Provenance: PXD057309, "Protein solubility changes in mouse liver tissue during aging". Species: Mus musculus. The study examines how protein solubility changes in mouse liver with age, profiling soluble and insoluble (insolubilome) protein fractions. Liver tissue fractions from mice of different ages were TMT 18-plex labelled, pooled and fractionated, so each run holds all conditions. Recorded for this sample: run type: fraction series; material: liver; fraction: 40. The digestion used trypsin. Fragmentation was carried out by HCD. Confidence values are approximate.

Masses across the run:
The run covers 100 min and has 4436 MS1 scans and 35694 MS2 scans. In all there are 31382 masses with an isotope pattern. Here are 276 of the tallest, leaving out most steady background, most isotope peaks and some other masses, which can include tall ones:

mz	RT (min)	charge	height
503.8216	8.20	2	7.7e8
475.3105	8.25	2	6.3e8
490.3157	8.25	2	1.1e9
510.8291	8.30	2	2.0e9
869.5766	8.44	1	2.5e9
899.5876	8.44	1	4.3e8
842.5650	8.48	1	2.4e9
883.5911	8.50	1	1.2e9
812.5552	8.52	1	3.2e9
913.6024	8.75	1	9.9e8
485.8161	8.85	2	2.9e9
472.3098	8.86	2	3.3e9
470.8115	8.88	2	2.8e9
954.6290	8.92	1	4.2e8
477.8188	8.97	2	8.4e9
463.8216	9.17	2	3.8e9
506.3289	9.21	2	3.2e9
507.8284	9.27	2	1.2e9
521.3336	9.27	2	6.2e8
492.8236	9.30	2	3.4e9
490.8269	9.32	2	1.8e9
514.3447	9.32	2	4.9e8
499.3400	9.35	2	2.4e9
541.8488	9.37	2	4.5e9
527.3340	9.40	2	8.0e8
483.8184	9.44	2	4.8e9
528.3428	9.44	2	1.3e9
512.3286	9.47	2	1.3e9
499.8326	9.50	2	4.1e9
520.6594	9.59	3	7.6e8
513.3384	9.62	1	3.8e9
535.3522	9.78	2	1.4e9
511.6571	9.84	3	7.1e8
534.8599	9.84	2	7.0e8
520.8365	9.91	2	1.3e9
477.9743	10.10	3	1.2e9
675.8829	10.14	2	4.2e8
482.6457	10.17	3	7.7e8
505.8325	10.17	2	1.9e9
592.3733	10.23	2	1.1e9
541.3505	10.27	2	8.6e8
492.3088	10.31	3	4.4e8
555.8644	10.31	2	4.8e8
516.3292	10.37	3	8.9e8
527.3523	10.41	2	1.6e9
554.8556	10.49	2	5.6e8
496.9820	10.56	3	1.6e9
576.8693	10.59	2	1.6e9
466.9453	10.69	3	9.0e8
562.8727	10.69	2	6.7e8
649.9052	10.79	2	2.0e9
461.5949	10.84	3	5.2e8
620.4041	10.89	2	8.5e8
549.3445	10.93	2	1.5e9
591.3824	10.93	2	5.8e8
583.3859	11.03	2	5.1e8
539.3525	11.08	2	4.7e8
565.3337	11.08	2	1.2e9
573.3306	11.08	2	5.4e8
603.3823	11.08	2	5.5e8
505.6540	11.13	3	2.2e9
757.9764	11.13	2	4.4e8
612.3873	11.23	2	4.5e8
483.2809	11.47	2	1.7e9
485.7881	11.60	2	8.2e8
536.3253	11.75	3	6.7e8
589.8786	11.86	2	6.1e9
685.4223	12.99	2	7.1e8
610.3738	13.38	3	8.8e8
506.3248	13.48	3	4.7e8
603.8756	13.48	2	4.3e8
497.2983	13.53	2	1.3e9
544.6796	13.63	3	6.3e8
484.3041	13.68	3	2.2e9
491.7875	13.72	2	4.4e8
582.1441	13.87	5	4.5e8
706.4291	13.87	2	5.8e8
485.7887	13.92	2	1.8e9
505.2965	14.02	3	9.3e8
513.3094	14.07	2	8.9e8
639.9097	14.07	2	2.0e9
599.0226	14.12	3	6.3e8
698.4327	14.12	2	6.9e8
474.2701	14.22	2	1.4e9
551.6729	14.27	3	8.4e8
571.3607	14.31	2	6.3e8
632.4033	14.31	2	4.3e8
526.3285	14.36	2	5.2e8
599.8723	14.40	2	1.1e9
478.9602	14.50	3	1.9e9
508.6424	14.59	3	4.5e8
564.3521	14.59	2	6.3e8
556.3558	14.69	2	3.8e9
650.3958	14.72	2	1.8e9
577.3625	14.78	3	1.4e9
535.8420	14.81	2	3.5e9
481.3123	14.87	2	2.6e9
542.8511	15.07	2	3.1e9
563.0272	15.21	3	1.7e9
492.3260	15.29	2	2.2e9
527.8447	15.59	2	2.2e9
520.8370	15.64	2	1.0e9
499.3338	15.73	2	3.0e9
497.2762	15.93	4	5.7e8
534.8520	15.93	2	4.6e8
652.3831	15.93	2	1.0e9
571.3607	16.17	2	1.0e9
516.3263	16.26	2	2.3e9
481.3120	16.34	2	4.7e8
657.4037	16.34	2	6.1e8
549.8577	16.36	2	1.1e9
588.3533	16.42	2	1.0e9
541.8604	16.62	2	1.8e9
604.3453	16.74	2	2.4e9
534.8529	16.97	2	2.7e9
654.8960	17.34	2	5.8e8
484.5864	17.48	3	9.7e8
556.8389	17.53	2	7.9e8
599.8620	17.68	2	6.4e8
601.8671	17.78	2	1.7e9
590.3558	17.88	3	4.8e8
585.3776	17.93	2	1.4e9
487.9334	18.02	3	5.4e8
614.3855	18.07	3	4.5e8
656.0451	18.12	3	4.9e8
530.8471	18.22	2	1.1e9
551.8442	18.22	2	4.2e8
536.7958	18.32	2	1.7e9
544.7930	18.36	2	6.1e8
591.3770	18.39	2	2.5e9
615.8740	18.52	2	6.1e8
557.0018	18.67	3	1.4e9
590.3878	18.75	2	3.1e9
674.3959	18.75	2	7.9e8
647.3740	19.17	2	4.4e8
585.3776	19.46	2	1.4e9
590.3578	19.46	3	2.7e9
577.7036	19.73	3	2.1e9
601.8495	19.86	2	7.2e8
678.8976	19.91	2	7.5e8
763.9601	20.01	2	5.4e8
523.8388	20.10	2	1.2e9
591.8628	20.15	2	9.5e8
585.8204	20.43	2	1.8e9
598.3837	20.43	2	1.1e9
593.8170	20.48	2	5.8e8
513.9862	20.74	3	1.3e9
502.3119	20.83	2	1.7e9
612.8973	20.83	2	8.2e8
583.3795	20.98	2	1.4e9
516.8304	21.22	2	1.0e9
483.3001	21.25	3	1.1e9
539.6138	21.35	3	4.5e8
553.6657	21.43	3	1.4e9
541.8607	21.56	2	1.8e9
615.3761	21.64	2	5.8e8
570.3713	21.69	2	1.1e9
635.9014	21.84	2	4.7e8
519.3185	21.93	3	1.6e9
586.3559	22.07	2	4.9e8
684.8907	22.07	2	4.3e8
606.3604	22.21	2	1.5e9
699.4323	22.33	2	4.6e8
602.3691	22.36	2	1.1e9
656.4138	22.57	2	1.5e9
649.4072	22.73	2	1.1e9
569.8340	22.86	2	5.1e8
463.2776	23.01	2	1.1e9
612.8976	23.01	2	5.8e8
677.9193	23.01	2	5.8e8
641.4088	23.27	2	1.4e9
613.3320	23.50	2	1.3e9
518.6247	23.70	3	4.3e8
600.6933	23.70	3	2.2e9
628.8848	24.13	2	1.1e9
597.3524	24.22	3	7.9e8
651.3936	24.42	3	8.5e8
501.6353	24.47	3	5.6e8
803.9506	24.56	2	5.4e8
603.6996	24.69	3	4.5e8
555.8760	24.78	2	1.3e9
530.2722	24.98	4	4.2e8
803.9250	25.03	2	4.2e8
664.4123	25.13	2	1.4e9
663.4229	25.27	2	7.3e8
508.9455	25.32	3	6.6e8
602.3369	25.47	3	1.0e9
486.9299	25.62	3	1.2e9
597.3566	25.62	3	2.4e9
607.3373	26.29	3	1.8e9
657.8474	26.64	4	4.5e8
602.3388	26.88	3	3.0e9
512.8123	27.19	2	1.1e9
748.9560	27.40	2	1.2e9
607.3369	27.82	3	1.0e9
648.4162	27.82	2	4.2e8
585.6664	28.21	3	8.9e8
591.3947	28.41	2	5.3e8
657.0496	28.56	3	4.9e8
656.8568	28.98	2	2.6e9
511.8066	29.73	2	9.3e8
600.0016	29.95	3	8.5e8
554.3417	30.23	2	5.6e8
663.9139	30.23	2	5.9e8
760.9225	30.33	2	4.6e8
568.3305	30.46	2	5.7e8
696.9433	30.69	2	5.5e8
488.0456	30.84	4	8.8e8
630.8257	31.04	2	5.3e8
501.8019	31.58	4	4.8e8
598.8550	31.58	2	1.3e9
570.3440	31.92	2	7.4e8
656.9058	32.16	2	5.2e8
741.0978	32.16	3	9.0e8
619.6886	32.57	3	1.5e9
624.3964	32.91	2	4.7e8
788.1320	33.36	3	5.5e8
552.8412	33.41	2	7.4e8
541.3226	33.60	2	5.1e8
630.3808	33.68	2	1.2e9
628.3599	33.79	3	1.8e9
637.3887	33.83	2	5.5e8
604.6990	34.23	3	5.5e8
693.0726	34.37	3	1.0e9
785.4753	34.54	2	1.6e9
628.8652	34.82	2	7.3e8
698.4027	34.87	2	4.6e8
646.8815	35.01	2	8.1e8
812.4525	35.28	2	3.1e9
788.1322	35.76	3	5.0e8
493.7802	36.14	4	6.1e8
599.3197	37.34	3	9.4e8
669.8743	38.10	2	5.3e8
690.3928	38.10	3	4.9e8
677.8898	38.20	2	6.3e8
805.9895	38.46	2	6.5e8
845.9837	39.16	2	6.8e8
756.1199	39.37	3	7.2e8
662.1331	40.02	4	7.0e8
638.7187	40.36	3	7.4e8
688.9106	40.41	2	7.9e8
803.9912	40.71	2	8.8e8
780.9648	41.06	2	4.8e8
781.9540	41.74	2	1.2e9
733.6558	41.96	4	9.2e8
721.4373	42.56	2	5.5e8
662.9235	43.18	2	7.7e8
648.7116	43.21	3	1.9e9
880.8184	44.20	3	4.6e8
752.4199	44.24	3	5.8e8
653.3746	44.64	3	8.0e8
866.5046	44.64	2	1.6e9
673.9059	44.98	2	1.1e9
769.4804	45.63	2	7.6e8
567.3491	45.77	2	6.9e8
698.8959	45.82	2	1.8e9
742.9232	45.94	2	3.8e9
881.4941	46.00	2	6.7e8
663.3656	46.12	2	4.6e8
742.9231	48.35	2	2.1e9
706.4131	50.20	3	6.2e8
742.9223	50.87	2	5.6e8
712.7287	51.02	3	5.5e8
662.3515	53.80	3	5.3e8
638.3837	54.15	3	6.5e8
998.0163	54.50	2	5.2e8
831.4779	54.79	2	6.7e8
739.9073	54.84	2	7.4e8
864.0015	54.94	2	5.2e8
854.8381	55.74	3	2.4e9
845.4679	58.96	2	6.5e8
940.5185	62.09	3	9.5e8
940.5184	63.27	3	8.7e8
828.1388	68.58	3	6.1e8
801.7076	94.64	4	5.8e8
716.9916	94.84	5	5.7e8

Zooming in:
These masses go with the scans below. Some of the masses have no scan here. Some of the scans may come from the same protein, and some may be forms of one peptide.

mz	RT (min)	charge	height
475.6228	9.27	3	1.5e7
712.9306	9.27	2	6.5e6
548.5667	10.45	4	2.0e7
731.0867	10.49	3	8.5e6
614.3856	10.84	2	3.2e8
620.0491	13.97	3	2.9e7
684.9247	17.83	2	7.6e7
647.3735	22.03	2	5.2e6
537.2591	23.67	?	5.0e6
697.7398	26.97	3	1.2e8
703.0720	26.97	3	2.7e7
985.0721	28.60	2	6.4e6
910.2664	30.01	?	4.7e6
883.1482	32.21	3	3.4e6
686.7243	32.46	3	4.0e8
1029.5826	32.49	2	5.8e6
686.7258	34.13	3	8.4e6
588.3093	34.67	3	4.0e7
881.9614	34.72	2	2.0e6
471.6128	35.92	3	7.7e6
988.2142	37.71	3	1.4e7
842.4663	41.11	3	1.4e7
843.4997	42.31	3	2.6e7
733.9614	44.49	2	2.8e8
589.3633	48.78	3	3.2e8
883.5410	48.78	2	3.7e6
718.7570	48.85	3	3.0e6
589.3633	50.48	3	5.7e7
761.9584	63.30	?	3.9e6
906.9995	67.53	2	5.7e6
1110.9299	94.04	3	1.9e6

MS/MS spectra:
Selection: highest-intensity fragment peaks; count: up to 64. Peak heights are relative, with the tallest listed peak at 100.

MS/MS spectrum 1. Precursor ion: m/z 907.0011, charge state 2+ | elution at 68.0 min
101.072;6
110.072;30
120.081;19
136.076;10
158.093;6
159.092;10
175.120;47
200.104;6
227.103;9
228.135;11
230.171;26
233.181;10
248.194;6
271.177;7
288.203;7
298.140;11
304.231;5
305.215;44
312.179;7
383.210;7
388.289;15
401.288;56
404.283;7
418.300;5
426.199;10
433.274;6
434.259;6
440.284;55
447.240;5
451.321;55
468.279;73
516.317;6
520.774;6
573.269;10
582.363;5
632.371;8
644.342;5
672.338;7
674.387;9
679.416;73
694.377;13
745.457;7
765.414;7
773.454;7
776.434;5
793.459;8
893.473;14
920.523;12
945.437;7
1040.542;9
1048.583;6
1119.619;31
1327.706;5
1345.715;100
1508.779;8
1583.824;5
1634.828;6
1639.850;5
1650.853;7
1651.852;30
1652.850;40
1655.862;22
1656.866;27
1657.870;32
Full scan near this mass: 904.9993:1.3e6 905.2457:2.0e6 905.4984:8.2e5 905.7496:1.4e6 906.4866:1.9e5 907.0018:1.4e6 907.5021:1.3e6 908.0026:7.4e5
Proposed peptide: [TMTpro]-YPEAQFVASDILR
Certainty: 0.99
Alternative assignments: none found
Protein: DnaJ homolog subfamily C member 7 (Dnajc7, Q9QYI3)
Identified fragments: 101.072 is imm. Q; 120.081 is imm. F; 136.076 is imm. Y; 158.093 is y1-NH3; 175.120 is y1; 200.104 is AQ internal; 227.103 is PE internal; 271.177 is y2-NH3; 288.203 is y2; 298.140 is PEA internal; 305.215 is cleaved tag; 401.288 is y3; 426.199 is PEAQ internal; 440.284 is a1; 468.279 is b1; 516.317 is y4; 573.269 is PEAQF internal; 672.338 is PEAQFV internal; 674.387 is y6; 694.377 is b3; 765.414 is b4; 773.454 is y7; 893.473 is b5; 920.523 is y8; 1040.542 is b6; 1048.583 is y9; 1119.619 is y10; 1327.706 is y12-H2O; 1345.715 is y12

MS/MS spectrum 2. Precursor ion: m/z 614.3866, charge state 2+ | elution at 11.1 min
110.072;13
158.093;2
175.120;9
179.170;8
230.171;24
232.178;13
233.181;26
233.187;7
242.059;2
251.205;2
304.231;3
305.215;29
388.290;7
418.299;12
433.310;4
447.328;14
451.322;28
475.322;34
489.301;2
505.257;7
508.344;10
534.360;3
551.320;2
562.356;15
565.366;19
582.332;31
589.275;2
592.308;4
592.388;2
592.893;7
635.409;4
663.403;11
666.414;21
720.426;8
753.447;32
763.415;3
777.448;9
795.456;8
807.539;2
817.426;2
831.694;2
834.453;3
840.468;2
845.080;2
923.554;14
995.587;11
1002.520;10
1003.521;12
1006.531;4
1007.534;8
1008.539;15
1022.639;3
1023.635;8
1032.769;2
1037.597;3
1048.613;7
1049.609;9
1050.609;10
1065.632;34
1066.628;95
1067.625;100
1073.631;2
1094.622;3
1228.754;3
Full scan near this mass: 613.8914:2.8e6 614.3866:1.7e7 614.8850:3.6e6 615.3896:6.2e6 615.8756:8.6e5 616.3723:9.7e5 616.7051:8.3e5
Proposed peptide: [TMTpro]-LGSTGGK[TMTpro]
Certainty: 0.99
Alternative assignments: none found
Protein: Nuclear pore complex protein Nup214 (Nup214, Q80U93) (or a close relative)
Identified fragments: 305.215 is cleaved tag; 418.299 is b1; 433.310 is y1-H2O; 447.328 is a2; 451.322 is y1; 475.322 is b2; 508.344 is y2; 534.360 is a3; 562.356 is b3; 565.366 is y3; 635.409 is a4; 663.403 is b4; 666.414 is y4; 720.426 is b5; 753.447 is y5; 777.448 is b6

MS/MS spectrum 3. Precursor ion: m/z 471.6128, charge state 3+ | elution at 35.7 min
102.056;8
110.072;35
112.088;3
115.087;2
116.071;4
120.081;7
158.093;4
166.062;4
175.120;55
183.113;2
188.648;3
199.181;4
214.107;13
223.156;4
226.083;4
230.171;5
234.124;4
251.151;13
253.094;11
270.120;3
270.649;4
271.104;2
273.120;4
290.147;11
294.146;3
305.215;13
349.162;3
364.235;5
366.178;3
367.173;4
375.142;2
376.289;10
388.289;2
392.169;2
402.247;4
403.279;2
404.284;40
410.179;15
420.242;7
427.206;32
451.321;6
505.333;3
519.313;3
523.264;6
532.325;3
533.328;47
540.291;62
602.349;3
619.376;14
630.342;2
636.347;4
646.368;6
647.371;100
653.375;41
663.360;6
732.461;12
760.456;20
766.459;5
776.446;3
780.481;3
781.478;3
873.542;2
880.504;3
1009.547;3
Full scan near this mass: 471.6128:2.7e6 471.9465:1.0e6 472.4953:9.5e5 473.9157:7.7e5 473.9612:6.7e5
Proposed peptide: [TMTpro]-VENILLHDR
Certainty: 0.99
Alternative assignments: none found
Protein: AP2-associated protein kinase 1 (Aak1, Q3UHJ0)
Identified fragments: 102.056 is imm. E; 110.072 is imm. H; 112.088 is imm. R-NH3; 158.093 is y1-NH3; 175.120 is y1; 214.107 is y3^2+; 223.156 is LH-CO internal; 251.151 is LH internal; 253.094 is HD internal; 270.649 is y4^2+; 273.120 is y2-NH3; 290.147 is y2; 305.215 is cleaved tag; 364.235 is LLH internal; 366.178 is LHD internal; 376.289 is a1; 404.284 is b1; 410.179 is y3-NH3; 427.206 is y3; 505.333 is a2; 523.264 is y4-NH3; 533.328 is b2; 540.291 is y4; 619.376 is a3; 630.342 is b3-NH3; 636.347 is y5-NH3; 647.371 is b3; 653.375 is y5; 732.461 is a4; 760.456 is b4; 766.459 is y6; 873.542 is b5; 880.504 is y7; 1009.547 is y8

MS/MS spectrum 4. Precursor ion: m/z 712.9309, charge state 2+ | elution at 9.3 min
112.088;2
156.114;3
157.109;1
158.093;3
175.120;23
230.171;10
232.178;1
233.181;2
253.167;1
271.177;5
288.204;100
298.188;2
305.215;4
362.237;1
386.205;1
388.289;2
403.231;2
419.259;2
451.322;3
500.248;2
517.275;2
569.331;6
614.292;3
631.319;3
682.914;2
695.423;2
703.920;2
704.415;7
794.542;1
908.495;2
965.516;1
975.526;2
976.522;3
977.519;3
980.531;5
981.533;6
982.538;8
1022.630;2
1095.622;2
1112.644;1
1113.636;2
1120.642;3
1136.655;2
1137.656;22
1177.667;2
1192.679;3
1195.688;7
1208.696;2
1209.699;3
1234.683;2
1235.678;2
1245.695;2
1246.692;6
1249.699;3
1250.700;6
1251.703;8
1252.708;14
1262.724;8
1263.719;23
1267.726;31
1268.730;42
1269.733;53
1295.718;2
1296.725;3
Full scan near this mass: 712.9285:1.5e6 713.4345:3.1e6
Proposed peptide: [TMTpro]-GK[TMTpro]NNDLR
Certainty: 0.99
Alternative assignments: none found
Protein: Ribosome-binding protein 1 (Rrbp1, Q99PL5)
Identified fragments: 112.088 is imm. R-NH3; 157.109 is y1-H2O; 158.093 is y1-NH3; 175.120 is y1; 271.177 is y2-NH3; 288.204 is y2; 305.215 is cleaved tag; 362.237 is b1; 386.205 is y3-NH3; 403.231 is y3; 500.248 is y4-NH3; 517.275 is y4; 569.331 is b5^2+; 614.292 is y5-NH3; 631.319 is y5; 703.920 is p-H2O^2+; 704.415 is p-NH3^2+; 794.542 is b2; 1022.630 is b4; 1137.656 is b5

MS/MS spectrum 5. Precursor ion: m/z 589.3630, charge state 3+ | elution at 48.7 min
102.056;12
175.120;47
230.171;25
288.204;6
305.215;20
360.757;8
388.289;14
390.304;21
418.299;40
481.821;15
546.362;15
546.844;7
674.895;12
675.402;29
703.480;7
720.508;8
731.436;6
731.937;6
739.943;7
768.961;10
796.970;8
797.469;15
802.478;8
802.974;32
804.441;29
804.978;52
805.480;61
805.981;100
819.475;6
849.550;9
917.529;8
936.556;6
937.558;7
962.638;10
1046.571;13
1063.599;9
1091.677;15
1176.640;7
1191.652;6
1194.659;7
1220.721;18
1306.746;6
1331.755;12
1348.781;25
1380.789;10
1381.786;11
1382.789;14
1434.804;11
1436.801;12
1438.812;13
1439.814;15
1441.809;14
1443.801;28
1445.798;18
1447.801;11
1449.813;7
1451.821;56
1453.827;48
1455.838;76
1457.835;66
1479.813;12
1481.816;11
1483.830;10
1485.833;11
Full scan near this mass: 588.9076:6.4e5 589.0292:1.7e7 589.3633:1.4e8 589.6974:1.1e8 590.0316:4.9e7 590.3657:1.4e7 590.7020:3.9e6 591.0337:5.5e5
Proposed peptide: [TMTpro]-IQEELEK[TMTpro]LR
Certainty: 0.99
Alternative assignments: none found
Protein: Ribosome-binding protein 1 (Rrbp1, Q99PL5)
Identified fragments: 102.056 is imm. E; 175.120 is y1; 288.204 is y2; 305.215 is cleaved tag; 360.757 is y3^2+; 390.304 is a1; 418.299 is b1; 481.821 is y5^2+; 546.362 is b2; 674.895 is y8^2+; 675.402 is b3; 703.480 is y3-NH3; 720.508 is y3; 731.436 is b7-NH3^2+; 731.937 is b7-NH3^2+ M+1; 739.943 is b7^2+; 804.441 is b4; 849.550 is y4; 917.529 is b5; 962.638 is y5; 1046.571 is b6; 1091.677 is y6; 1220.721 is y7; 1331.755 is y8-NH3; 1348.781 is y8

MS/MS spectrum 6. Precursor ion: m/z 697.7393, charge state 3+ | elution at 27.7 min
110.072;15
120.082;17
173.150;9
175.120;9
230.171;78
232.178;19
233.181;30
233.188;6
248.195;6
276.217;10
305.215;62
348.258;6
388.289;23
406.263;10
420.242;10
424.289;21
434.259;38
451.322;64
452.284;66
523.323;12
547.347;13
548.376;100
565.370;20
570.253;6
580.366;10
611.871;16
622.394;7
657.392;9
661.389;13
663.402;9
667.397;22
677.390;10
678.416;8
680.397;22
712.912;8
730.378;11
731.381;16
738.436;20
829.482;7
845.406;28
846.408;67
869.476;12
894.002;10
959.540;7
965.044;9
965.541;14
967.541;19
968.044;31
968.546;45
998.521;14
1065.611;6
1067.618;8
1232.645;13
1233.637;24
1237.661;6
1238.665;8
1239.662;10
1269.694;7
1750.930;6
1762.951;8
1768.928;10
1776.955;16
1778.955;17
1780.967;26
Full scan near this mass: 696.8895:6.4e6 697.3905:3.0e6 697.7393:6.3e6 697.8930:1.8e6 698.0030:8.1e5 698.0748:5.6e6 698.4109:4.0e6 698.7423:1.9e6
Proposed peptide: [TMTpro]-ELNK[TMTpro]EMASEK[TMTpro]
Certainty: 0.99
Alternative assignments: none found
Protein: Ribosome-binding protein 1 (Rrbp1, Q99PL5)
Identified fragments: 305.215 is cleaved tag; 406.263 is a1; 434.259 is b1; 451.322 is y1; 547.347 is b2; 580.366 is y2; 611.871 is b5^2+; 661.389 is b3; 667.397 is y3; 677.390 is b6^2+; 712.912 is b7^2+; 738.436 is y4; 829.482 is y9^2+; 869.476 is y5; 998.521 is y6

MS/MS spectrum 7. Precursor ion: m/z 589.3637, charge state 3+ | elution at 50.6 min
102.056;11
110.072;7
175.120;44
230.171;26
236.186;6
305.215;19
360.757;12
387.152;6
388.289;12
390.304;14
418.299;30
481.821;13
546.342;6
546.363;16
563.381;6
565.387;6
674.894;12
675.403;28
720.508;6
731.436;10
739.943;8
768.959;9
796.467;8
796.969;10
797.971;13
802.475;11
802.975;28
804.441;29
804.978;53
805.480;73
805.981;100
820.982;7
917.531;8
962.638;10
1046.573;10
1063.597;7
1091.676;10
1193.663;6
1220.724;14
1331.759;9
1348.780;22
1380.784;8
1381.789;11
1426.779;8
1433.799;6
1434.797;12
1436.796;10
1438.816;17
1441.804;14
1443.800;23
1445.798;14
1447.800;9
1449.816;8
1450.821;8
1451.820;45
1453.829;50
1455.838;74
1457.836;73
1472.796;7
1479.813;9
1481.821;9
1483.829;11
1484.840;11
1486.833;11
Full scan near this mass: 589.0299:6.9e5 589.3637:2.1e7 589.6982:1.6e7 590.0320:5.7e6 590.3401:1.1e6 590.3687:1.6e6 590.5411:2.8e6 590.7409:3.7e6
Same precursor as scan 5, but 2 min later. Recurring here: that scan's y3, y3^2+, y5, y5^2+, y6, y7, y8 and y8^2+.
Proposed peptide: [TMTpro]-IQEELEK[TMTpro]LR
Certainty: 0.99
Alternative assignments: none found
Protein: Ribosome-binding protein 1 (Rrbp1, Q99PL5)
Identified fragments: 102.056 is imm. E; 175.120 is y1; 305.215 is cleaved tag; 360.757 is y3^2+; 387.152 is QEE internal; 390.304 is a1; 418.299 is b1; 481.821 is y5^2+; 546.342 is y6^2+; 546.363 is b2; 674.894 is y8^2+; 675.403 is b3; 720.508 is y3; 731.436 is b7-NH3^2+; 739.943 is b7^2+; 804.441 is b4; 917.531 is b5; 962.638 is y5; 1046.573 is b6; 1091.676 is y6; 1220.724 is y7; 1331.759 is y8-NH3; 1348.780 is y8

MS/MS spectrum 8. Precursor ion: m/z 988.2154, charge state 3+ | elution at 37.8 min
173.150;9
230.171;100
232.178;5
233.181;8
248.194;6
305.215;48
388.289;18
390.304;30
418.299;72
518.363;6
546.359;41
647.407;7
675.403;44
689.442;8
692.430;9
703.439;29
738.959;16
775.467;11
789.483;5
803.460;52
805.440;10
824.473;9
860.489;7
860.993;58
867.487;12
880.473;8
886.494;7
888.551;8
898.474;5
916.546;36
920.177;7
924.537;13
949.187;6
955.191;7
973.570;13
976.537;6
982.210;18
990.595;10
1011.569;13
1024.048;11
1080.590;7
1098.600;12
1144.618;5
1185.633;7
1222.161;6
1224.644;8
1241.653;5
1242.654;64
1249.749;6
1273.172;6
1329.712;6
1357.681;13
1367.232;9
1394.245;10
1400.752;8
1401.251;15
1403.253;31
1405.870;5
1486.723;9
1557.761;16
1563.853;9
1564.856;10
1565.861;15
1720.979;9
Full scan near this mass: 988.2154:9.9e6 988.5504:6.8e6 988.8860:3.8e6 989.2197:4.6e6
Proposed peptide: [TMTpro]-LQEQLGK[TMTpro]AEDGSSSK[TMTpro]EGTSV
Certainty: 0.99
Alternative assignments: none found
Protein: Ribosome-binding protein 1 (Rrbp1, Q99PL5)
Identified fragments: 305.215 is cleaved tag; 390.304 is a1; 418.299 is b1; 518.363 is a2; 546.359 is b2; 647.407 is a3; 675.403 is b3; 703.439 is b7^2+; 738.959 is b8^2+; 775.467 is a4; 803.460 is b4; 860.993 is b10^2+; 888.551 is a5; 916.546 is b5; 924.537 is y6; 973.570 is b6; 976.537 is b13^2+; 982.210 is p-H2O^3+; 1011.569 is y7; 1024.048 is y15^2+; 1080.590 is y16^2+; 1098.600 is y8; 1144.618 is y17^2+; 1185.633 is y9; 1224.644 is y10-H2O; 1242.654 is y10; 1273.172 is y19^2+; 1357.681 is y11; 1405.870 is b7; 1486.723 is y12; 1557.761 is y13; 1720.979 is b10

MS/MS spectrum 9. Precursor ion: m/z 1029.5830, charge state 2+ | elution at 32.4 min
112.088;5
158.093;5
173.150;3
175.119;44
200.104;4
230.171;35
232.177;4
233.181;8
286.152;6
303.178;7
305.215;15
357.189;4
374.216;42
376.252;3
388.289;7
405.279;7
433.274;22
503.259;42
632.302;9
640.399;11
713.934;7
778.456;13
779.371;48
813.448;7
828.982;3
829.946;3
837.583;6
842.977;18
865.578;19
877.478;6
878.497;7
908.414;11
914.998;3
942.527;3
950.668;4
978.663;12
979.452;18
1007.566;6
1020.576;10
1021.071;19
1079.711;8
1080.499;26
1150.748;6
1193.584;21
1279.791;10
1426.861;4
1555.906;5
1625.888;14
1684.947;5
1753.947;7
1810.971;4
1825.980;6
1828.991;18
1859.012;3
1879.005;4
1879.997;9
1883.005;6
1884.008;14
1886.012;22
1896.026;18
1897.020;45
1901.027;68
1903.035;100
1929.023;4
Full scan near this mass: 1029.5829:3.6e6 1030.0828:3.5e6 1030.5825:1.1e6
Proposed peptide: [TMTpro]-QK[TMTpro]LTAEFEEAQR
Certainty: 0.99
Alternative assignments: none found
Protein: Ribosome-binding protein 1 (Rrbp1, Q99PL5)
Identified fragments: 112.088 is imm. R-NH3; 158.093 is y1-NH3; 175.119 is y1; 200.104 is AQ internal; 286.152 is y2-NH3; 303.178 is y2; 305.215 is cleaved tag; 357.189 is y3-NH3; 374.216 is y3; 405.279 is a1; 433.274 is b1; 503.259 is y4; 632.302 is y5; 640.399 is b6^2+; 713.934 is b7^2+; 778.456 is b8^2+; 779.371 is y6; 813.448 is y11^2+; 837.583 is a2; 842.977 is b9^2+; 865.578 is b2; 878.497 is b10^2+; 908.414 is y7; 942.527 is b11^2+; 950.668 is a3; 978.663 is b3; 979.452 is y8; 1020.576 is p-H2O^2+; 1021.071 is p-NH3^2+; 1079.711 is b4; 1080.499 is y9; 1150.748 is b5; 1193.584 is y10; 1279.791 is b6; 1426.861 is b7; 1555.906 is b8; 1625.888 is y11; 1684.947 is b9

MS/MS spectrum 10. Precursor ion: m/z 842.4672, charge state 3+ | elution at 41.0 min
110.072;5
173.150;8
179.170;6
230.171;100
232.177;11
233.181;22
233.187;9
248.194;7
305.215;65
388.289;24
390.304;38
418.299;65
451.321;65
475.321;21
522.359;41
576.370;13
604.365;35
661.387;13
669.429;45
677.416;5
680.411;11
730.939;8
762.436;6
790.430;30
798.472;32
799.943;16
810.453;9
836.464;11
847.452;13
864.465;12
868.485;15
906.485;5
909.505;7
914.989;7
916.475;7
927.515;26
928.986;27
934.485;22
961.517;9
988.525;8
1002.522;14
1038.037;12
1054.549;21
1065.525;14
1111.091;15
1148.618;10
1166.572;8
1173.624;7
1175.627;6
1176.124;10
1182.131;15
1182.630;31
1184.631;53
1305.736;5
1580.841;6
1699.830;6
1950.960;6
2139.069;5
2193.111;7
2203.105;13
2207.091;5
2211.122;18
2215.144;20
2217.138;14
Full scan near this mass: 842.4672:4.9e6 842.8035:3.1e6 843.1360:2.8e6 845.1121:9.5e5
Proposed peptide: [TMTpro]-LGEGEGSMTK[TMTpro]EEFAK[TMTpro]
Certainty: 0.99
Alternative assignments: none found
Protein: Sorting nexin-5 (Snx5, Q9D8U8)
Identified fragments: 305.215 is cleaved tag; 390.304 is a1; 418.299 is b1; 451.321 is y1; 475.321 is b2; 522.359 is y2; 576.370 is a3; 604.365 is b3; 661.387 is b4; 669.429 is y3; 680.411 is y6^2+; 730.939 is y7^2+; 762.436 is a5; 790.430 is b5; 798.472 is y4; 799.943 is b10^2+; 836.464 is p-H2O^3+; 847.452 is b6; 864.465 is b11^2+; 868.485 is y10^2+; 906.485 is a7; 909.505 is y5-H2O; 916.475 is b7-H2O; 927.515 is y5; 928.986 is b12^2+; 934.485 is b7; 961.517 is y12^2+; 1002.522 is b13^2+; 1038.037 is b14^2+; 1054.549 is y14^2+; 1065.525 is b8; 1166.572 is b9

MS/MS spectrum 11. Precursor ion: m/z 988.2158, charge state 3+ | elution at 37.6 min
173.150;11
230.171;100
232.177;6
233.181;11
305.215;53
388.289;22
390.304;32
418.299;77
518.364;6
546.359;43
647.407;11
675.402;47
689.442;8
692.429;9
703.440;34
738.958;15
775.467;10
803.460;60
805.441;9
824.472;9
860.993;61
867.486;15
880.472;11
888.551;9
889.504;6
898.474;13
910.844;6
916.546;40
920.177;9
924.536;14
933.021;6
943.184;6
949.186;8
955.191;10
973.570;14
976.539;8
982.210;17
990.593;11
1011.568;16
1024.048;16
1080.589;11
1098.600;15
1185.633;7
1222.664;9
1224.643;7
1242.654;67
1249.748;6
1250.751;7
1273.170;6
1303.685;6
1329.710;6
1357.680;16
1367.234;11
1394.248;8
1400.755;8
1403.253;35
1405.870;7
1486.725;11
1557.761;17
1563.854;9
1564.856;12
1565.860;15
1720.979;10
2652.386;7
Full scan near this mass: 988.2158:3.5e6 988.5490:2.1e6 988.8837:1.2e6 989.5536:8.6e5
Same precursor as scan 8 and at about the same time. The peaks in common include scan 8's y9, y10, y11, y12, y13, y15^2+, y16^2+ and y19^2+.
Proposed peptide: [TMTpro]-LQEQLGK[TMTpro]AEDGSSSK[TMTpro]EGTSV
Certainty: 0.99
Alternative assignments: none found
Protein: Ribosome-binding protein 1 (Rrbp1, Q99PL5)
Identified fragments: 305.215 is cleaved tag; 390.304 is a1; 418.299 is b1; 518.364 is a2; 546.359 is b2; 647.407 is a3; 675.402 is b3; 703.440 is b7^2+; 738.958 is b8^2+; 775.467 is a4; 803.460 is b4; 860.993 is b10^2+; 888.551 is a5; 889.504 is b11^2+; 916.546 is b5; 924.536 is y6; 933.021 is b12^2+; 973.570 is b6; 976.539 is b13^2+; 982.210 is p-H2O^3+; 1011.568 is y7; 1024.048 is y15^2+; 1080.589 is y16^2+; 1098.600 is y8; 1185.633 is y9; 1224.643 is y10-H2O; 1242.654 is y10; 1273.170 is y19^2+; 1357.680 is y11; 1405.870 is b7; 1486.725 is y12; 1557.761 is y13; 1720.979 is b10

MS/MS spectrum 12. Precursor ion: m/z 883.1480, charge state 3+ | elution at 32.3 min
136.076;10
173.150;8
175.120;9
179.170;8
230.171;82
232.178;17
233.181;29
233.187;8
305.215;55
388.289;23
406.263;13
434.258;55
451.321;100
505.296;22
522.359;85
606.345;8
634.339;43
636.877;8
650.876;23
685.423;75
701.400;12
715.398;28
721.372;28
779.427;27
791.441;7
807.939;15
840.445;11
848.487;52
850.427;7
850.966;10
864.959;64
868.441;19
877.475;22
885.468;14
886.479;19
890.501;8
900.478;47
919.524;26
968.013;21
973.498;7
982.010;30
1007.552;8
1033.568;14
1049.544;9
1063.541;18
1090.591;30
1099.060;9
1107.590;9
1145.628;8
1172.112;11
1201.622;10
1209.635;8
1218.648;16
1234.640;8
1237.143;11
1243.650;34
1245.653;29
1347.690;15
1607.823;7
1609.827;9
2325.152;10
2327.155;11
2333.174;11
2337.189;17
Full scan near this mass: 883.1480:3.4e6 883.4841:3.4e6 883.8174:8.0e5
Proposed peptide: [TMTpro]-EAESFK[TMTpro]EQGNAYYAK[TMTpro]
Certainty: 0.99
Alternative assignments: none found
Protein: DnaJ homolog subfamily C member 7 (Dnajc7, Q9QYI3)
Identified fragments: 136.076 is imm. Y; 305.215 is cleaved tag; 406.263 is a1; 434.258 is b1; 451.321 is y1; 505.296 is b2; 522.359 is y2; 606.345 is a3; 634.339 is b3; 650.876 is b6^2+; 685.423 is y3; 715.398 is b7^2+; 721.372 is b4; 779.427 is b8^2+; 807.939 is b9^2+; 840.445 is a5; 848.487 is y4; 850.427 is b5-H2O; 864.959 is b10^2+; 868.441 is b5; 877.475 is p-NH3^3+; 890.501 is y10^2+; 900.478 is b11^2+; 919.524 is y5; 973.498 is b12-NH3^2+; 982.010 is b12^2+; 1007.552 is y12^2+; 1033.568 is y6; 1063.541 is b13^2+; 1090.591 is y7; 1099.060 is b14^2+; 1107.590 is y14^2+; 1201.622 is y8-NH3; 1218.648 is y8; 1347.690 is y9

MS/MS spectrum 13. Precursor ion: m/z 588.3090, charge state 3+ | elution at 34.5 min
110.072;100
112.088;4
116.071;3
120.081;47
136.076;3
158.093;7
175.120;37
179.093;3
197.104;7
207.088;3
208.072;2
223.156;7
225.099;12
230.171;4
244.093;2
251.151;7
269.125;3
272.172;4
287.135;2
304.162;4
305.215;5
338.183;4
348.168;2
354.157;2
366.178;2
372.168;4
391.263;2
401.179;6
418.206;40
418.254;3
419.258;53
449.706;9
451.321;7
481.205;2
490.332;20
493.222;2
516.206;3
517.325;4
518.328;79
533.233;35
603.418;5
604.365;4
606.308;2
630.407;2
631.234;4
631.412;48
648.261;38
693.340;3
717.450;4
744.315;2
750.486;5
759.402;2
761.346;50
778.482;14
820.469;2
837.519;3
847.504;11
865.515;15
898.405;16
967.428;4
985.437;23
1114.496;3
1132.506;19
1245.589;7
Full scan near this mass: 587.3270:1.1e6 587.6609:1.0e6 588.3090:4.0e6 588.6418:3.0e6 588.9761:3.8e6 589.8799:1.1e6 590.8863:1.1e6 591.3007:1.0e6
Proposed peptide: [TMTpro]-NVLFSHLDDNER
Certainty: 0.99
Alternative assignments: none found
Protein: cAMP-dependent protein kinase type I-alpha regulatory subunit (Prkar1a, Q9DBC7) (or a close relative)
Identified fragments: 110.072 is imm. H; 112.088 is imm. R-NH3; 120.081 is imm. F; 158.093 is y1-NH3; 175.120 is y1; 197.104 is SH-CO internal; 207.088 is SH-H2O internal; 223.156 is HL-CO internal; 225.099 is SH internal; 244.093 is NE internal; 251.151 is HL internal; 287.135 is y2-NH3; 304.162 is y2; 305.215 is cleaved tag; 338.183 is SHL internal; 366.178 is HLD internal; 372.168 is y6-H2O^2+; 391.263 is a1; 401.179 is y3-NH3; 418.206 is y3; 419.258 is b1; 449.706 is y7^2+; 481.205 is HLDD internal; 490.332 is a2; 493.222 is y8^2+; 516.206 is y4-NH3; 518.328 is b2; 533.233 is y4; 603.418 is a3; 631.234 is y5-NH3; 631.412 is b3; 648.261 is y5; 744.315 is y6-NH3; 750.486 is a4; 761.346 is y6; 778.482 is b4; 837.519 is a5; 847.504 is b5-H2O; 865.515 is b5; 898.405 is y7; 967.428 is y8-H2O; 985.437 is y8; 1114.496 is y9-H2O; 1132.506 is y9; 1245.589 is y10

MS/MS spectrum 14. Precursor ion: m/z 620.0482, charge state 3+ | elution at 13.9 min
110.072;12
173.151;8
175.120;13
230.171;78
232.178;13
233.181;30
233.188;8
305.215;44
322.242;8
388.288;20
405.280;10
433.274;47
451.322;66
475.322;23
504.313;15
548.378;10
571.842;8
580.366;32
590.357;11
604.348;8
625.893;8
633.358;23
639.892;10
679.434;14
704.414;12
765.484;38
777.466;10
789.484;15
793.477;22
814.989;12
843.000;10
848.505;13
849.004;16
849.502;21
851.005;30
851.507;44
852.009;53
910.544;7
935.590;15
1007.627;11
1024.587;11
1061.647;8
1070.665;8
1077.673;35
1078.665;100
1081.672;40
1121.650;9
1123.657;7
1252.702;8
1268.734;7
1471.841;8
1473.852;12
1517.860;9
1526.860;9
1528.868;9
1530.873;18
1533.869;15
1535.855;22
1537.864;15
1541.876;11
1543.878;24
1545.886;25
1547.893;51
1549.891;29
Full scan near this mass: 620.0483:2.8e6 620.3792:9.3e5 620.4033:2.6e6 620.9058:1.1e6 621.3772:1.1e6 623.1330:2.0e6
Proposed peptide: [TMTpro]-QAEK[TMTpro]NVEK[TMTpro]
Certainty: 0.99
Alternative assignments: none found
Protein: Large ribosomal subunit protein uL13 (Rpl13a, P19253)
Identified fragments: 305.215 is cleaved tag; 405.280 is a1; 433.274 is b1; 451.322 is y1; 504.313 is b2; 580.366 is y2; 590.357 is b5^2+; 633.358 is b3; 639.892 is b6^2+; 679.434 is y3; 704.414 is b7^2+; 793.477 is y4

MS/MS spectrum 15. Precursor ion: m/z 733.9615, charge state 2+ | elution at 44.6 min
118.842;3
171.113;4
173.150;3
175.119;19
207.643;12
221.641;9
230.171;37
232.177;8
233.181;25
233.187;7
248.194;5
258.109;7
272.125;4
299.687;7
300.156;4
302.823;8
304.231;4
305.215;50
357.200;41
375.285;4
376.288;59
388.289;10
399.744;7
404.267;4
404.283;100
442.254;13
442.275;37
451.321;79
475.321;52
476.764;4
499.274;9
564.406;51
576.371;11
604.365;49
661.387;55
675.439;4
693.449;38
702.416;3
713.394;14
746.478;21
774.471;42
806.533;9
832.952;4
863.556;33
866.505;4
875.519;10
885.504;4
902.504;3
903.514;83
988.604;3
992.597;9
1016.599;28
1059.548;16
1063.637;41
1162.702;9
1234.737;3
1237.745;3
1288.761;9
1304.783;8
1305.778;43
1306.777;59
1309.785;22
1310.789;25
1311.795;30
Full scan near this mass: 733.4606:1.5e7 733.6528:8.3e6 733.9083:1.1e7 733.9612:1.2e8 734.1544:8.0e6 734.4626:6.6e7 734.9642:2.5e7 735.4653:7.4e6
Proposed peptide: [TMTpro]-VAEGLELK[TMTpro]
Certainty: 0.99
Alternative assignments: none found
Protein: Delta(14)-sterol reductase TM7SF2 (Tm7sf2, Q71KT5)
Identified fragments: 171.113 is GL internal; 258.109 is AEG internal; 300.156 is EGL internal; 305.215 is cleaved tag; 376.288 is a1; 404.283 is b1; 451.321 is y1; 475.321 is b2; 564.406 is y2; 576.371 is a3; 604.365 is b3; 661.387 is b4; 675.439 is y3-H2O; 693.449 is y3; 746.478 is a5; 774.471 is b5; 806.533 is y4; 863.556 is y5; 875.519 is a6; 885.504 is b6-H2O; 903.514 is b6; 988.604 is a7; 992.597 is y6; 1016.599 is b7; 1063.637 is y7

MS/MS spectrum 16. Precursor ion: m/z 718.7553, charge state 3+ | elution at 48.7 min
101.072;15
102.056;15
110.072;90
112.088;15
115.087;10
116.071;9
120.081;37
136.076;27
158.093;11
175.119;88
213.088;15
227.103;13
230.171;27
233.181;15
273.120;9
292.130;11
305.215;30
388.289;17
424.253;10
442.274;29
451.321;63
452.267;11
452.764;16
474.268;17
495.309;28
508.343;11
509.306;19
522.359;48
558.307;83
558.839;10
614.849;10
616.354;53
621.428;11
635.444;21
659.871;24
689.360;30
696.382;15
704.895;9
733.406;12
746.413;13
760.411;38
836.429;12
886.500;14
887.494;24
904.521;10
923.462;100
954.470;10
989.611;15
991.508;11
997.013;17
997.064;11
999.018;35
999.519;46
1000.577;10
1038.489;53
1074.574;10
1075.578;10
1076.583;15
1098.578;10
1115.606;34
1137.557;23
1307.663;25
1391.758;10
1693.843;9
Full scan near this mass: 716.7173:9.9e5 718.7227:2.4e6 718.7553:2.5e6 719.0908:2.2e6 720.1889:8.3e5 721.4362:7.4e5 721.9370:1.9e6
Proposed peptide: [TMTpro]-LAREEPDIYQIAK[TMTpro]
Certainty: 0.99
Alternative assignments: none found
Protein: Tight junction protein 1 (Tjp1, P39447)
Identified fragments: 101.072 is imm. Q; 102.056 is imm. E; 112.088 is imm. R-NH3; 136.076 is imm. Y; 305.215 is cleaved tag; 451.321 is y1; 452.267 is b5^2+; 522.359 is y2; 558.307 is b7^2+; 614.849 is b8^2+; 635.444 is y3; 696.382 is b9^2+; 746.413 is y10-H2O^2+; 760.411 is b10^2+; 886.500 is b5-NH3; 1000.577 is b6; 1098.578 is b7-NH3; 1115.606 is b7; 1391.758 is b9

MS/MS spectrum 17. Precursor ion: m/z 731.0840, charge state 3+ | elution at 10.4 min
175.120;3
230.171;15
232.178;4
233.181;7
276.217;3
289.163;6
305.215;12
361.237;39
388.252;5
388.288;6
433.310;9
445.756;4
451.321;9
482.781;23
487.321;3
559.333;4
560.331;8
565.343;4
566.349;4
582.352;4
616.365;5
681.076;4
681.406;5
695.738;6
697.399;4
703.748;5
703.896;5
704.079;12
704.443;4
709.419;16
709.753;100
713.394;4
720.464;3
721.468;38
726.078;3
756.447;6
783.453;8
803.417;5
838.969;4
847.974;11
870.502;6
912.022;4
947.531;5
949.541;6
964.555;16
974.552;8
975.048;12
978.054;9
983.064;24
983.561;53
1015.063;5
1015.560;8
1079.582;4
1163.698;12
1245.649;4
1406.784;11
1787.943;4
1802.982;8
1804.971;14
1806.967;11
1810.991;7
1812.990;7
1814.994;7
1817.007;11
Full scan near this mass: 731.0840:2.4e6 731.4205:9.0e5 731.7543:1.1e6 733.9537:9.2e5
Proposed peptide: [TMTpro]-M[Oxidation]VEK[TMTpro]DQDGGRK[TMTpro]
Certainty: 0.99
Alternative assignments: none found
Protein: Small ribosomal subunit protein eS19 (Rps19, Q9CZX8)
Identified fragments: 305.215 is cleaved tag; 361.237 is y4^2+; 433.310 is y1-H2O; 451.321 is y1; 482.781 is y6^2+; 487.321 is b2-CH4SO; 616.365 is b3-CH4SO; 704.443 is y4-NH3; 709.753 is p-CH4SO^3+; 721.468 is y4; 756.447 is y8^2+; 870.502 is y10^2+; 947.531 is y6-NH3; 964.555 is y6; 1079.582 is y7; 1163.698 is b5-CH4SO; 1406.784 is b7-CH4SO

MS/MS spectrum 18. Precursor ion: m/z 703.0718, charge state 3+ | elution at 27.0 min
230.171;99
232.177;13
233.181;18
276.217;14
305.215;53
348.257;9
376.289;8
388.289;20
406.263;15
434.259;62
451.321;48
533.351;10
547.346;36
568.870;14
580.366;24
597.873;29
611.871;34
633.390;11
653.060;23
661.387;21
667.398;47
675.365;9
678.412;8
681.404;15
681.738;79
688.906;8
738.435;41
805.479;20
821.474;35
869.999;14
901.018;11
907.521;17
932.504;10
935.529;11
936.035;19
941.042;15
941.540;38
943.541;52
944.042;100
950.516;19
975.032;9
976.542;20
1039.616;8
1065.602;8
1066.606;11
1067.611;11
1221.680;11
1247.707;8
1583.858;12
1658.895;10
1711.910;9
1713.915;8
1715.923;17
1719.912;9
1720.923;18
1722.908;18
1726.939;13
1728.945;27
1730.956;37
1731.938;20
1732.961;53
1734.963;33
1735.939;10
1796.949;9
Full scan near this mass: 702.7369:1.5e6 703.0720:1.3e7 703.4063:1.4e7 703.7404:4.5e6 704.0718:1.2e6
Compared with scan 6, the neutral mass is about 16.00 Da heavier. Shared peaks include that scan's b1, b2, b3, b5^2+, y1, y2, y3 and y4.
Proposed peptide: [TMTpro]-ELNK[TMTpro]EM[Oxidation]ASEK[TMTpro]
Certainty: 0.99
Alternative assignments: none found
Protein: Ribosome-binding protein 1 (Rrbp1, Q99PL5)
Identified fragments: 305.215 is cleaved tag; 406.263 is a1; 434.259 is b1; 451.321 is y1; 547.346 is b2; 580.366 is y2; 611.871 is b5^2+; 633.390 is a3; 661.387 is b3; 667.398 is y3; 681.738 is p-CH4SO^3+; 738.435 is y4; 821.474 is y5-CH4SO; 950.516 is y6-CH4SO

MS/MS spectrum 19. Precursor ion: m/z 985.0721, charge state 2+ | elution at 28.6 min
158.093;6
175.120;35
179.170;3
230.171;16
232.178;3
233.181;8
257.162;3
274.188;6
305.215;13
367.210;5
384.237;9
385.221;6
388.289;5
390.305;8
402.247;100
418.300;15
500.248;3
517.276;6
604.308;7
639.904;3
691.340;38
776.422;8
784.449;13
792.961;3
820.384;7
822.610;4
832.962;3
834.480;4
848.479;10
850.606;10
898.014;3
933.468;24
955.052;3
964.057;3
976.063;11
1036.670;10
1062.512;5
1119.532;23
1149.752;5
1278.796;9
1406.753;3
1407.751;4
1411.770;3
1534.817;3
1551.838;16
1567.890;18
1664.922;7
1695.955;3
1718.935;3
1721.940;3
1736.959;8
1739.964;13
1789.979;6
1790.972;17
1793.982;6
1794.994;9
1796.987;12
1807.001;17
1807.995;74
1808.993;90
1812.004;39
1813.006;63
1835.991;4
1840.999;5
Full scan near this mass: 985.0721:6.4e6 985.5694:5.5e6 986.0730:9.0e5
Proposed peptide: [TMTpro]-LK[TMTpro]GELESSDQVR
Certainty: 0.99
Alternative assignments: none found
Protein: Ribosome-binding protein 1 (Rrbp1, Q99PL5)
Identified fragments: 158.093 is y1-NH3; 175.120 is y1; 257.162 is y2-NH3; 274.188 is y2; 305.215 is cleaved tag; 384.237 is y3-H2O; 385.221 is y3-NH3; 390.305 is a1; 402.247 is y3; 418.300 is b1; 500.248 is y4-NH3; 517.276 is y4; 604.308 is y5; 639.904 is b6^2+; 691.340 is y6; 776.422 is y11^2+; 784.449 is b9^2+; 820.384 is y7; 822.610 is a2; 848.479 is b10^2+; 850.606 is b2; 898.014 is b11^2+; 933.468 is y8; 976.063 is p-H2O^2+; 1036.670 is b4; 1062.512 is y9; 1119.532 is y10; 1149.752 is b5; 1278.796 is b6; 1534.817 is y11-NH3; 1551.838 is y11; 1567.890 is b9; 1695.955 is b10

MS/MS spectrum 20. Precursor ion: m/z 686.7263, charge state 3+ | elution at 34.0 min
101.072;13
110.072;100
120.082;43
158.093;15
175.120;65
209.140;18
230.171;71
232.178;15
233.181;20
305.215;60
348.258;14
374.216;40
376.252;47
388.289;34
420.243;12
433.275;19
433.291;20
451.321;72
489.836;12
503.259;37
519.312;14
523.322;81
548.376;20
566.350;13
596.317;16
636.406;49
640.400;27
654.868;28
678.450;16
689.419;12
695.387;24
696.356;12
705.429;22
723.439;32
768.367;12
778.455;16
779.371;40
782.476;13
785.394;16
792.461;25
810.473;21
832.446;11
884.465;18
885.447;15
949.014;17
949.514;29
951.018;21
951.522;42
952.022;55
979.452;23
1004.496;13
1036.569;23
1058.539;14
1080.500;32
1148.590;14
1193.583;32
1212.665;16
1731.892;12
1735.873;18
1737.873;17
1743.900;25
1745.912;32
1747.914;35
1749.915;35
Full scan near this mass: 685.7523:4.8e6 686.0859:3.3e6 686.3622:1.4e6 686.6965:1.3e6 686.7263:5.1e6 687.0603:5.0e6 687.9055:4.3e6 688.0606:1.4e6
The same neutral mass as scan 9, in a different charge state, but 2 min later. Recurring here: that scan's b8^2+, y1, y3, y4, y6, y8, y9 and y10.
Proposed peptide: [TMTpro]-QK[TMTpro]LTAEFEEAQR
Certainty: 0.99
Alternative assignments: none found
Protein: Ribosome-binding protein 1 (Rrbp1, Q99PL5)
Identified fragments: 101.072 is imm. Q; 120.082 is imm. F; 158.093 is y1-NH3; 175.120 is y1; 305.215 is cleaved tag; 374.216 is y3; 433.275 is b1; 433.291 is b2^2+; 489.836 is b3^2+; 503.259 is y4; 640.400 is b6^2+; 778.455 is b8^2+; 779.371 is y6; 979.452 is y8; 1080.500 is y9; 1193.583 is y10

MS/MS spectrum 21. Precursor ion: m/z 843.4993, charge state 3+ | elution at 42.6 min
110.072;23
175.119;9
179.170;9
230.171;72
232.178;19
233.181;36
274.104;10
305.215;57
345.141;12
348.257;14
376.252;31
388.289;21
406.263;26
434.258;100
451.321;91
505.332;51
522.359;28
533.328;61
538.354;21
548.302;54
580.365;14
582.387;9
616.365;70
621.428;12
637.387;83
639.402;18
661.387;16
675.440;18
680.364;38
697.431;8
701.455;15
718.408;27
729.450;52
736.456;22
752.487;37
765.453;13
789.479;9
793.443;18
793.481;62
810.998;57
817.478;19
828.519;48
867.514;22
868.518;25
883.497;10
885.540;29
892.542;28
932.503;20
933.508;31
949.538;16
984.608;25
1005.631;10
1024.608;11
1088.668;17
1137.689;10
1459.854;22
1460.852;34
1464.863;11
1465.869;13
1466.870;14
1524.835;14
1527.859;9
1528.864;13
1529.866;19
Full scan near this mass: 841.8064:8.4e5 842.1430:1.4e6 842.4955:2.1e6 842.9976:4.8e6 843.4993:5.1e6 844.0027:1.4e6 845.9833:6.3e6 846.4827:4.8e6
Proposed peptide: [TMTpro]-EK[TMTpro]LLATEQEDAAVAK[TMTpro]
Certainty: 0.98
Alternative assignments: none found
Protein: Ribosome-binding protein 1 (Rrbp1, Q99PL5)
Identified fragments: 305.215 is cleaved tag; 406.263 is a1; 434.258 is b1; 451.321 is y1; 505.332 is y2-NH3; 522.359 is y2; 538.354 is b4-NH3^2+; 582.387 is b5^2+; 621.428 is y3; 675.440 is y4-NH3; 697.431 is b7^2+; 817.478 is b9-NH3^2+; 883.497 is b10^2+
Probably co-isolated: [TMTpro]-EVM[Oxidation]IVGVGEK[TMTpro] (2+, m/z 843.00): 533.328 is b2; 580.365 is y2; 637.387 is y3; 680.364 is b3; 736.456 is y4; 793.443 is b4; 793.481 is y5; 892.542 is y6; 949.538 is b6; 1005.631 is y7

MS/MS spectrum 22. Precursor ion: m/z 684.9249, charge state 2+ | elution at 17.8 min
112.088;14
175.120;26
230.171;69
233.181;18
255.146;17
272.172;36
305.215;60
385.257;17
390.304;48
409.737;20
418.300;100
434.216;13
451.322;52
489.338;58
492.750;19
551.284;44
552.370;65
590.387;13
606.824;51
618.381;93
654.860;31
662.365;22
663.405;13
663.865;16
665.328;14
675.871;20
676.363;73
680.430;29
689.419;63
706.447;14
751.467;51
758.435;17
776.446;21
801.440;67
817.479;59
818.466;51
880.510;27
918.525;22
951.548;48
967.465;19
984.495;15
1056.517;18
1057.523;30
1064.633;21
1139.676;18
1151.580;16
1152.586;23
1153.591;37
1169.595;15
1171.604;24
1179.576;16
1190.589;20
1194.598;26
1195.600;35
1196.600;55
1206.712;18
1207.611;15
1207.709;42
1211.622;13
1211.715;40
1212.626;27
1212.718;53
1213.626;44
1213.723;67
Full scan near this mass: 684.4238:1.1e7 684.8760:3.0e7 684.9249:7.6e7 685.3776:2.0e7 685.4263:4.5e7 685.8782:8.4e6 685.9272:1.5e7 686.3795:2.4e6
Proposed peptide: [TMTpro]-LAEAQTK[TMTpro]
Certainty: 0.99
Alternative assignments: none found
Protein: Ribosome-binding protein 1 (Rrbp1, Q99PL5) (or a close relative)
Identified fragments: 305.215 is cleaved tag; 390.304 is a1; 418.300 is b1; 451.322 is y1; 489.338 is b2; 552.370 is y2; 590.387 is a3; 618.381 is b3; 663.405 is y3-NH3; 680.430 is y3; 689.419 is b4; 751.467 is y4; 817.479 is b5; 880.510 is y5; 918.525 is b6; 951.548 is y6
Probably co-isolated: [TMTpro]-MDNYRIPR (2+, m/z 684.88): 175.120 is y1; 272.172 is y2; 385.257 is y3; 551.284 is b2; 665.328 is b3; 818.466 is y6; 984.495 is b5

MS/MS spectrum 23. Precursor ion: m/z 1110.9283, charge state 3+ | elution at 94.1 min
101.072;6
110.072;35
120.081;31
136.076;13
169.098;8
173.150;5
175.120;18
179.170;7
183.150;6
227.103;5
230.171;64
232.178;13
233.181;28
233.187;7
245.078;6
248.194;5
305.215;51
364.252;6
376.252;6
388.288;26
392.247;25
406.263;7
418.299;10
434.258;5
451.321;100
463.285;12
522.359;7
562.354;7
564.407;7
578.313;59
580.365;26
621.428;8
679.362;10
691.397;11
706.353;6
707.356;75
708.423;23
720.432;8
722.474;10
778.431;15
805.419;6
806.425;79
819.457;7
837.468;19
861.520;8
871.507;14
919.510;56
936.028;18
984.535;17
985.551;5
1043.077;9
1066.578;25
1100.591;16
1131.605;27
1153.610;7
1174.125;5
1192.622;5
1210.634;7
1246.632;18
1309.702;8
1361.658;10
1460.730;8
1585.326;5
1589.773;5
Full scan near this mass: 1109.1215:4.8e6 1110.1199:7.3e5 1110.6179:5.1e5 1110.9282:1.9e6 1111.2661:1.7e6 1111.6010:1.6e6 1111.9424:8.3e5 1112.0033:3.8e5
Proposed peptide: [TMTpro]-SADEVLFSGVK[TMTpro]EVDDFFEQEK[TMTpro]
Certainty: 0.99
Alternative assignments: none found
Protein: Sorting nexin-5 (Snx5, Q9D8U8)
Identified fragments: 101.072 is imm. Q; 120.081 is imm. F; 245.078 is DE internal; 305.215 is cleaved tag; 364.252 is a1; 392.247 is b1; 451.321 is y1; 463.285 is b2; 562.354 is y2-H2O; 578.313 is b3; 580.365 is y2; 679.362 is a4; 691.397 is y3-NH3; 707.356 is b4; 708.423 is y3; 778.431 is a5; 806.425 is b5; 819.457 is y4-H2O; 837.468 is y4; 871.507 is b11^2+; 919.510 is b6; 936.028 is b12^2+; 984.535 is y5; 1043.077 is b14^2+; 1066.578 is b7; 1100.591 is b15^2+; 1131.605 is y6; 1153.610 is b8; 1174.125 is b16^2+; 1192.622 is b9-H2O; 1210.634 is b9; 1246.632 is y7; 1309.702 is b10; 1361.658 is y8; 1460.730 is y9; 1589.773 is y10

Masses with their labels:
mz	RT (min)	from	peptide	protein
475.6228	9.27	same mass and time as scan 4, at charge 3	[TMTpro]-GK[TMTpro]NNDLR	Rrbp1
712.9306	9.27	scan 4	[TMTpro]-GK[TMTpro]NNDLR	Rrbp1
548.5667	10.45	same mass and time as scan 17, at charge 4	[TMTpro]-M[Oxidation]VEK[TMTpro]DQDGGRK[TMTpro]	Rps19
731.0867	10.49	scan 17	[TMTpro]-M[Oxidation]VEK[TMTpro]DQDGGRK[TMTpro]	Rps19
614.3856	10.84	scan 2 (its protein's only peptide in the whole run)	[TMTpro]-LGSTGGK[TMTpro]	Nup214 (or a close relative) (rests on one peptide)
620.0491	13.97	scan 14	[TMTpro]-QAEK[TMTpro]NVEK[TMTpro]	Rpl13a
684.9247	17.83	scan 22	[TMTpro]-LAEAQTK[TMTpro]	Rrbp1 (or a close relative)
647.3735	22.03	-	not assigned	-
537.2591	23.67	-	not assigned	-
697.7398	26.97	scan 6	[TMTpro]-ELNK[TMTpro]EMASEK[TMTpro]	Rrbp1
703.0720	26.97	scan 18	[TMTpro]-ELNK[TMTpro]EM[Oxidation]ASEK[TMTpro]	Rrbp1
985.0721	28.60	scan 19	[TMTpro]-LK[TMTpro]GELESSDQVR	Rrbp1
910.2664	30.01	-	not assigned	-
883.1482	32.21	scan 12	[TMTpro]-EAESFK[TMTpro]EQGNAYYAK[TMTpro]	Dnajc7
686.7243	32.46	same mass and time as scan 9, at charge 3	[TMTpro]-QK[TMTpro]LTAEFEEAQR	Rrbp1
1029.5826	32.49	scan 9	[TMTpro]-QK[TMTpro]LTAEFEEAQR	Rrbp1
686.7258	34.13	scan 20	[TMTpro]-QK[TMTpro]LTAEFEEAQR	Rrbp1
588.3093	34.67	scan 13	[TMTpro]-NVLFSHLDDNER	Prkar1a (or a close relative)
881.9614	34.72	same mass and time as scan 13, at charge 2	[TMTpro]-NVLFSHLDDNER	Prkar1a (or a close relative)
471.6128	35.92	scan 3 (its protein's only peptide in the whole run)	[TMTpro]-VENILLHDR	Aak1 (rests on one peptide)
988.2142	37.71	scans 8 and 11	[TMTpro]-LQEQLGK[TMTpro]AEDGSSSK[TMTpro]EGTSV	Rrbp1
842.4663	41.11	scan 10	[TMTpro]-LGEGEGSMTK[TMTpro]EEFAK[TMTpro]	Snx5
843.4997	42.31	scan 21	[TMTpro]-EK[TMTpro]LLATEQEDAAVAK[TMTpro]	Rrbp1
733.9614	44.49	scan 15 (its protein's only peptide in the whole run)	[TMTpro]-VAEGLELK[TMTpro]	Tm7sf2 (rests on one peptide)
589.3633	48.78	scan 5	[TMTpro]-IQEELEK[TMTpro]LR	Rrbp1
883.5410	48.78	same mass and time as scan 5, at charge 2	[TMTpro]-IQEELEK[TMTpro]LR	Rrbp1
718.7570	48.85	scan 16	[TMTpro]-LAREEPDIYQIAK[TMTpro]	Tjp1
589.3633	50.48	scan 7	[TMTpro]-IQEELEK[TMTpro]LR	Rrbp1
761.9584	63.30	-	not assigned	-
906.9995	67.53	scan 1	[TMTpro]-YPEAQFVASDILR	Dnajc7
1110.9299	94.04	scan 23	[TMTpro]-SADEVLFSGVK[TMTpro]EVDDFFEQEK[TMTpro]	Snx5

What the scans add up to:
- Scans 1 and 12: 2 peptides of DnaJ homolog subfamily C member 7 (Dnajc7, Q9QYI3). These scans cover residues 27-41 and 192-204 of its 494 residues.
- Scans 4, 5, 6, 7, 8, 9, 11, 18, 19, 20, 21 and 22: 8 peptides of Ribosome-binding protein 1 (Rrbp1, Q99PL5). These scans cover residues 909-923, 928-937, 1215-1221, 1258-1264, 1383-1394, 1504-1515, 1520-1528 and 1586-1605 of its 1605 residues. 1 of the peptides could also come from a close relative.
- Scans 10 and 23: 2 peptides of Sorting nexin-5 (Snx5, Q9D8U8). These scans cover residues 109-123 and 193-213 of its 404 residues.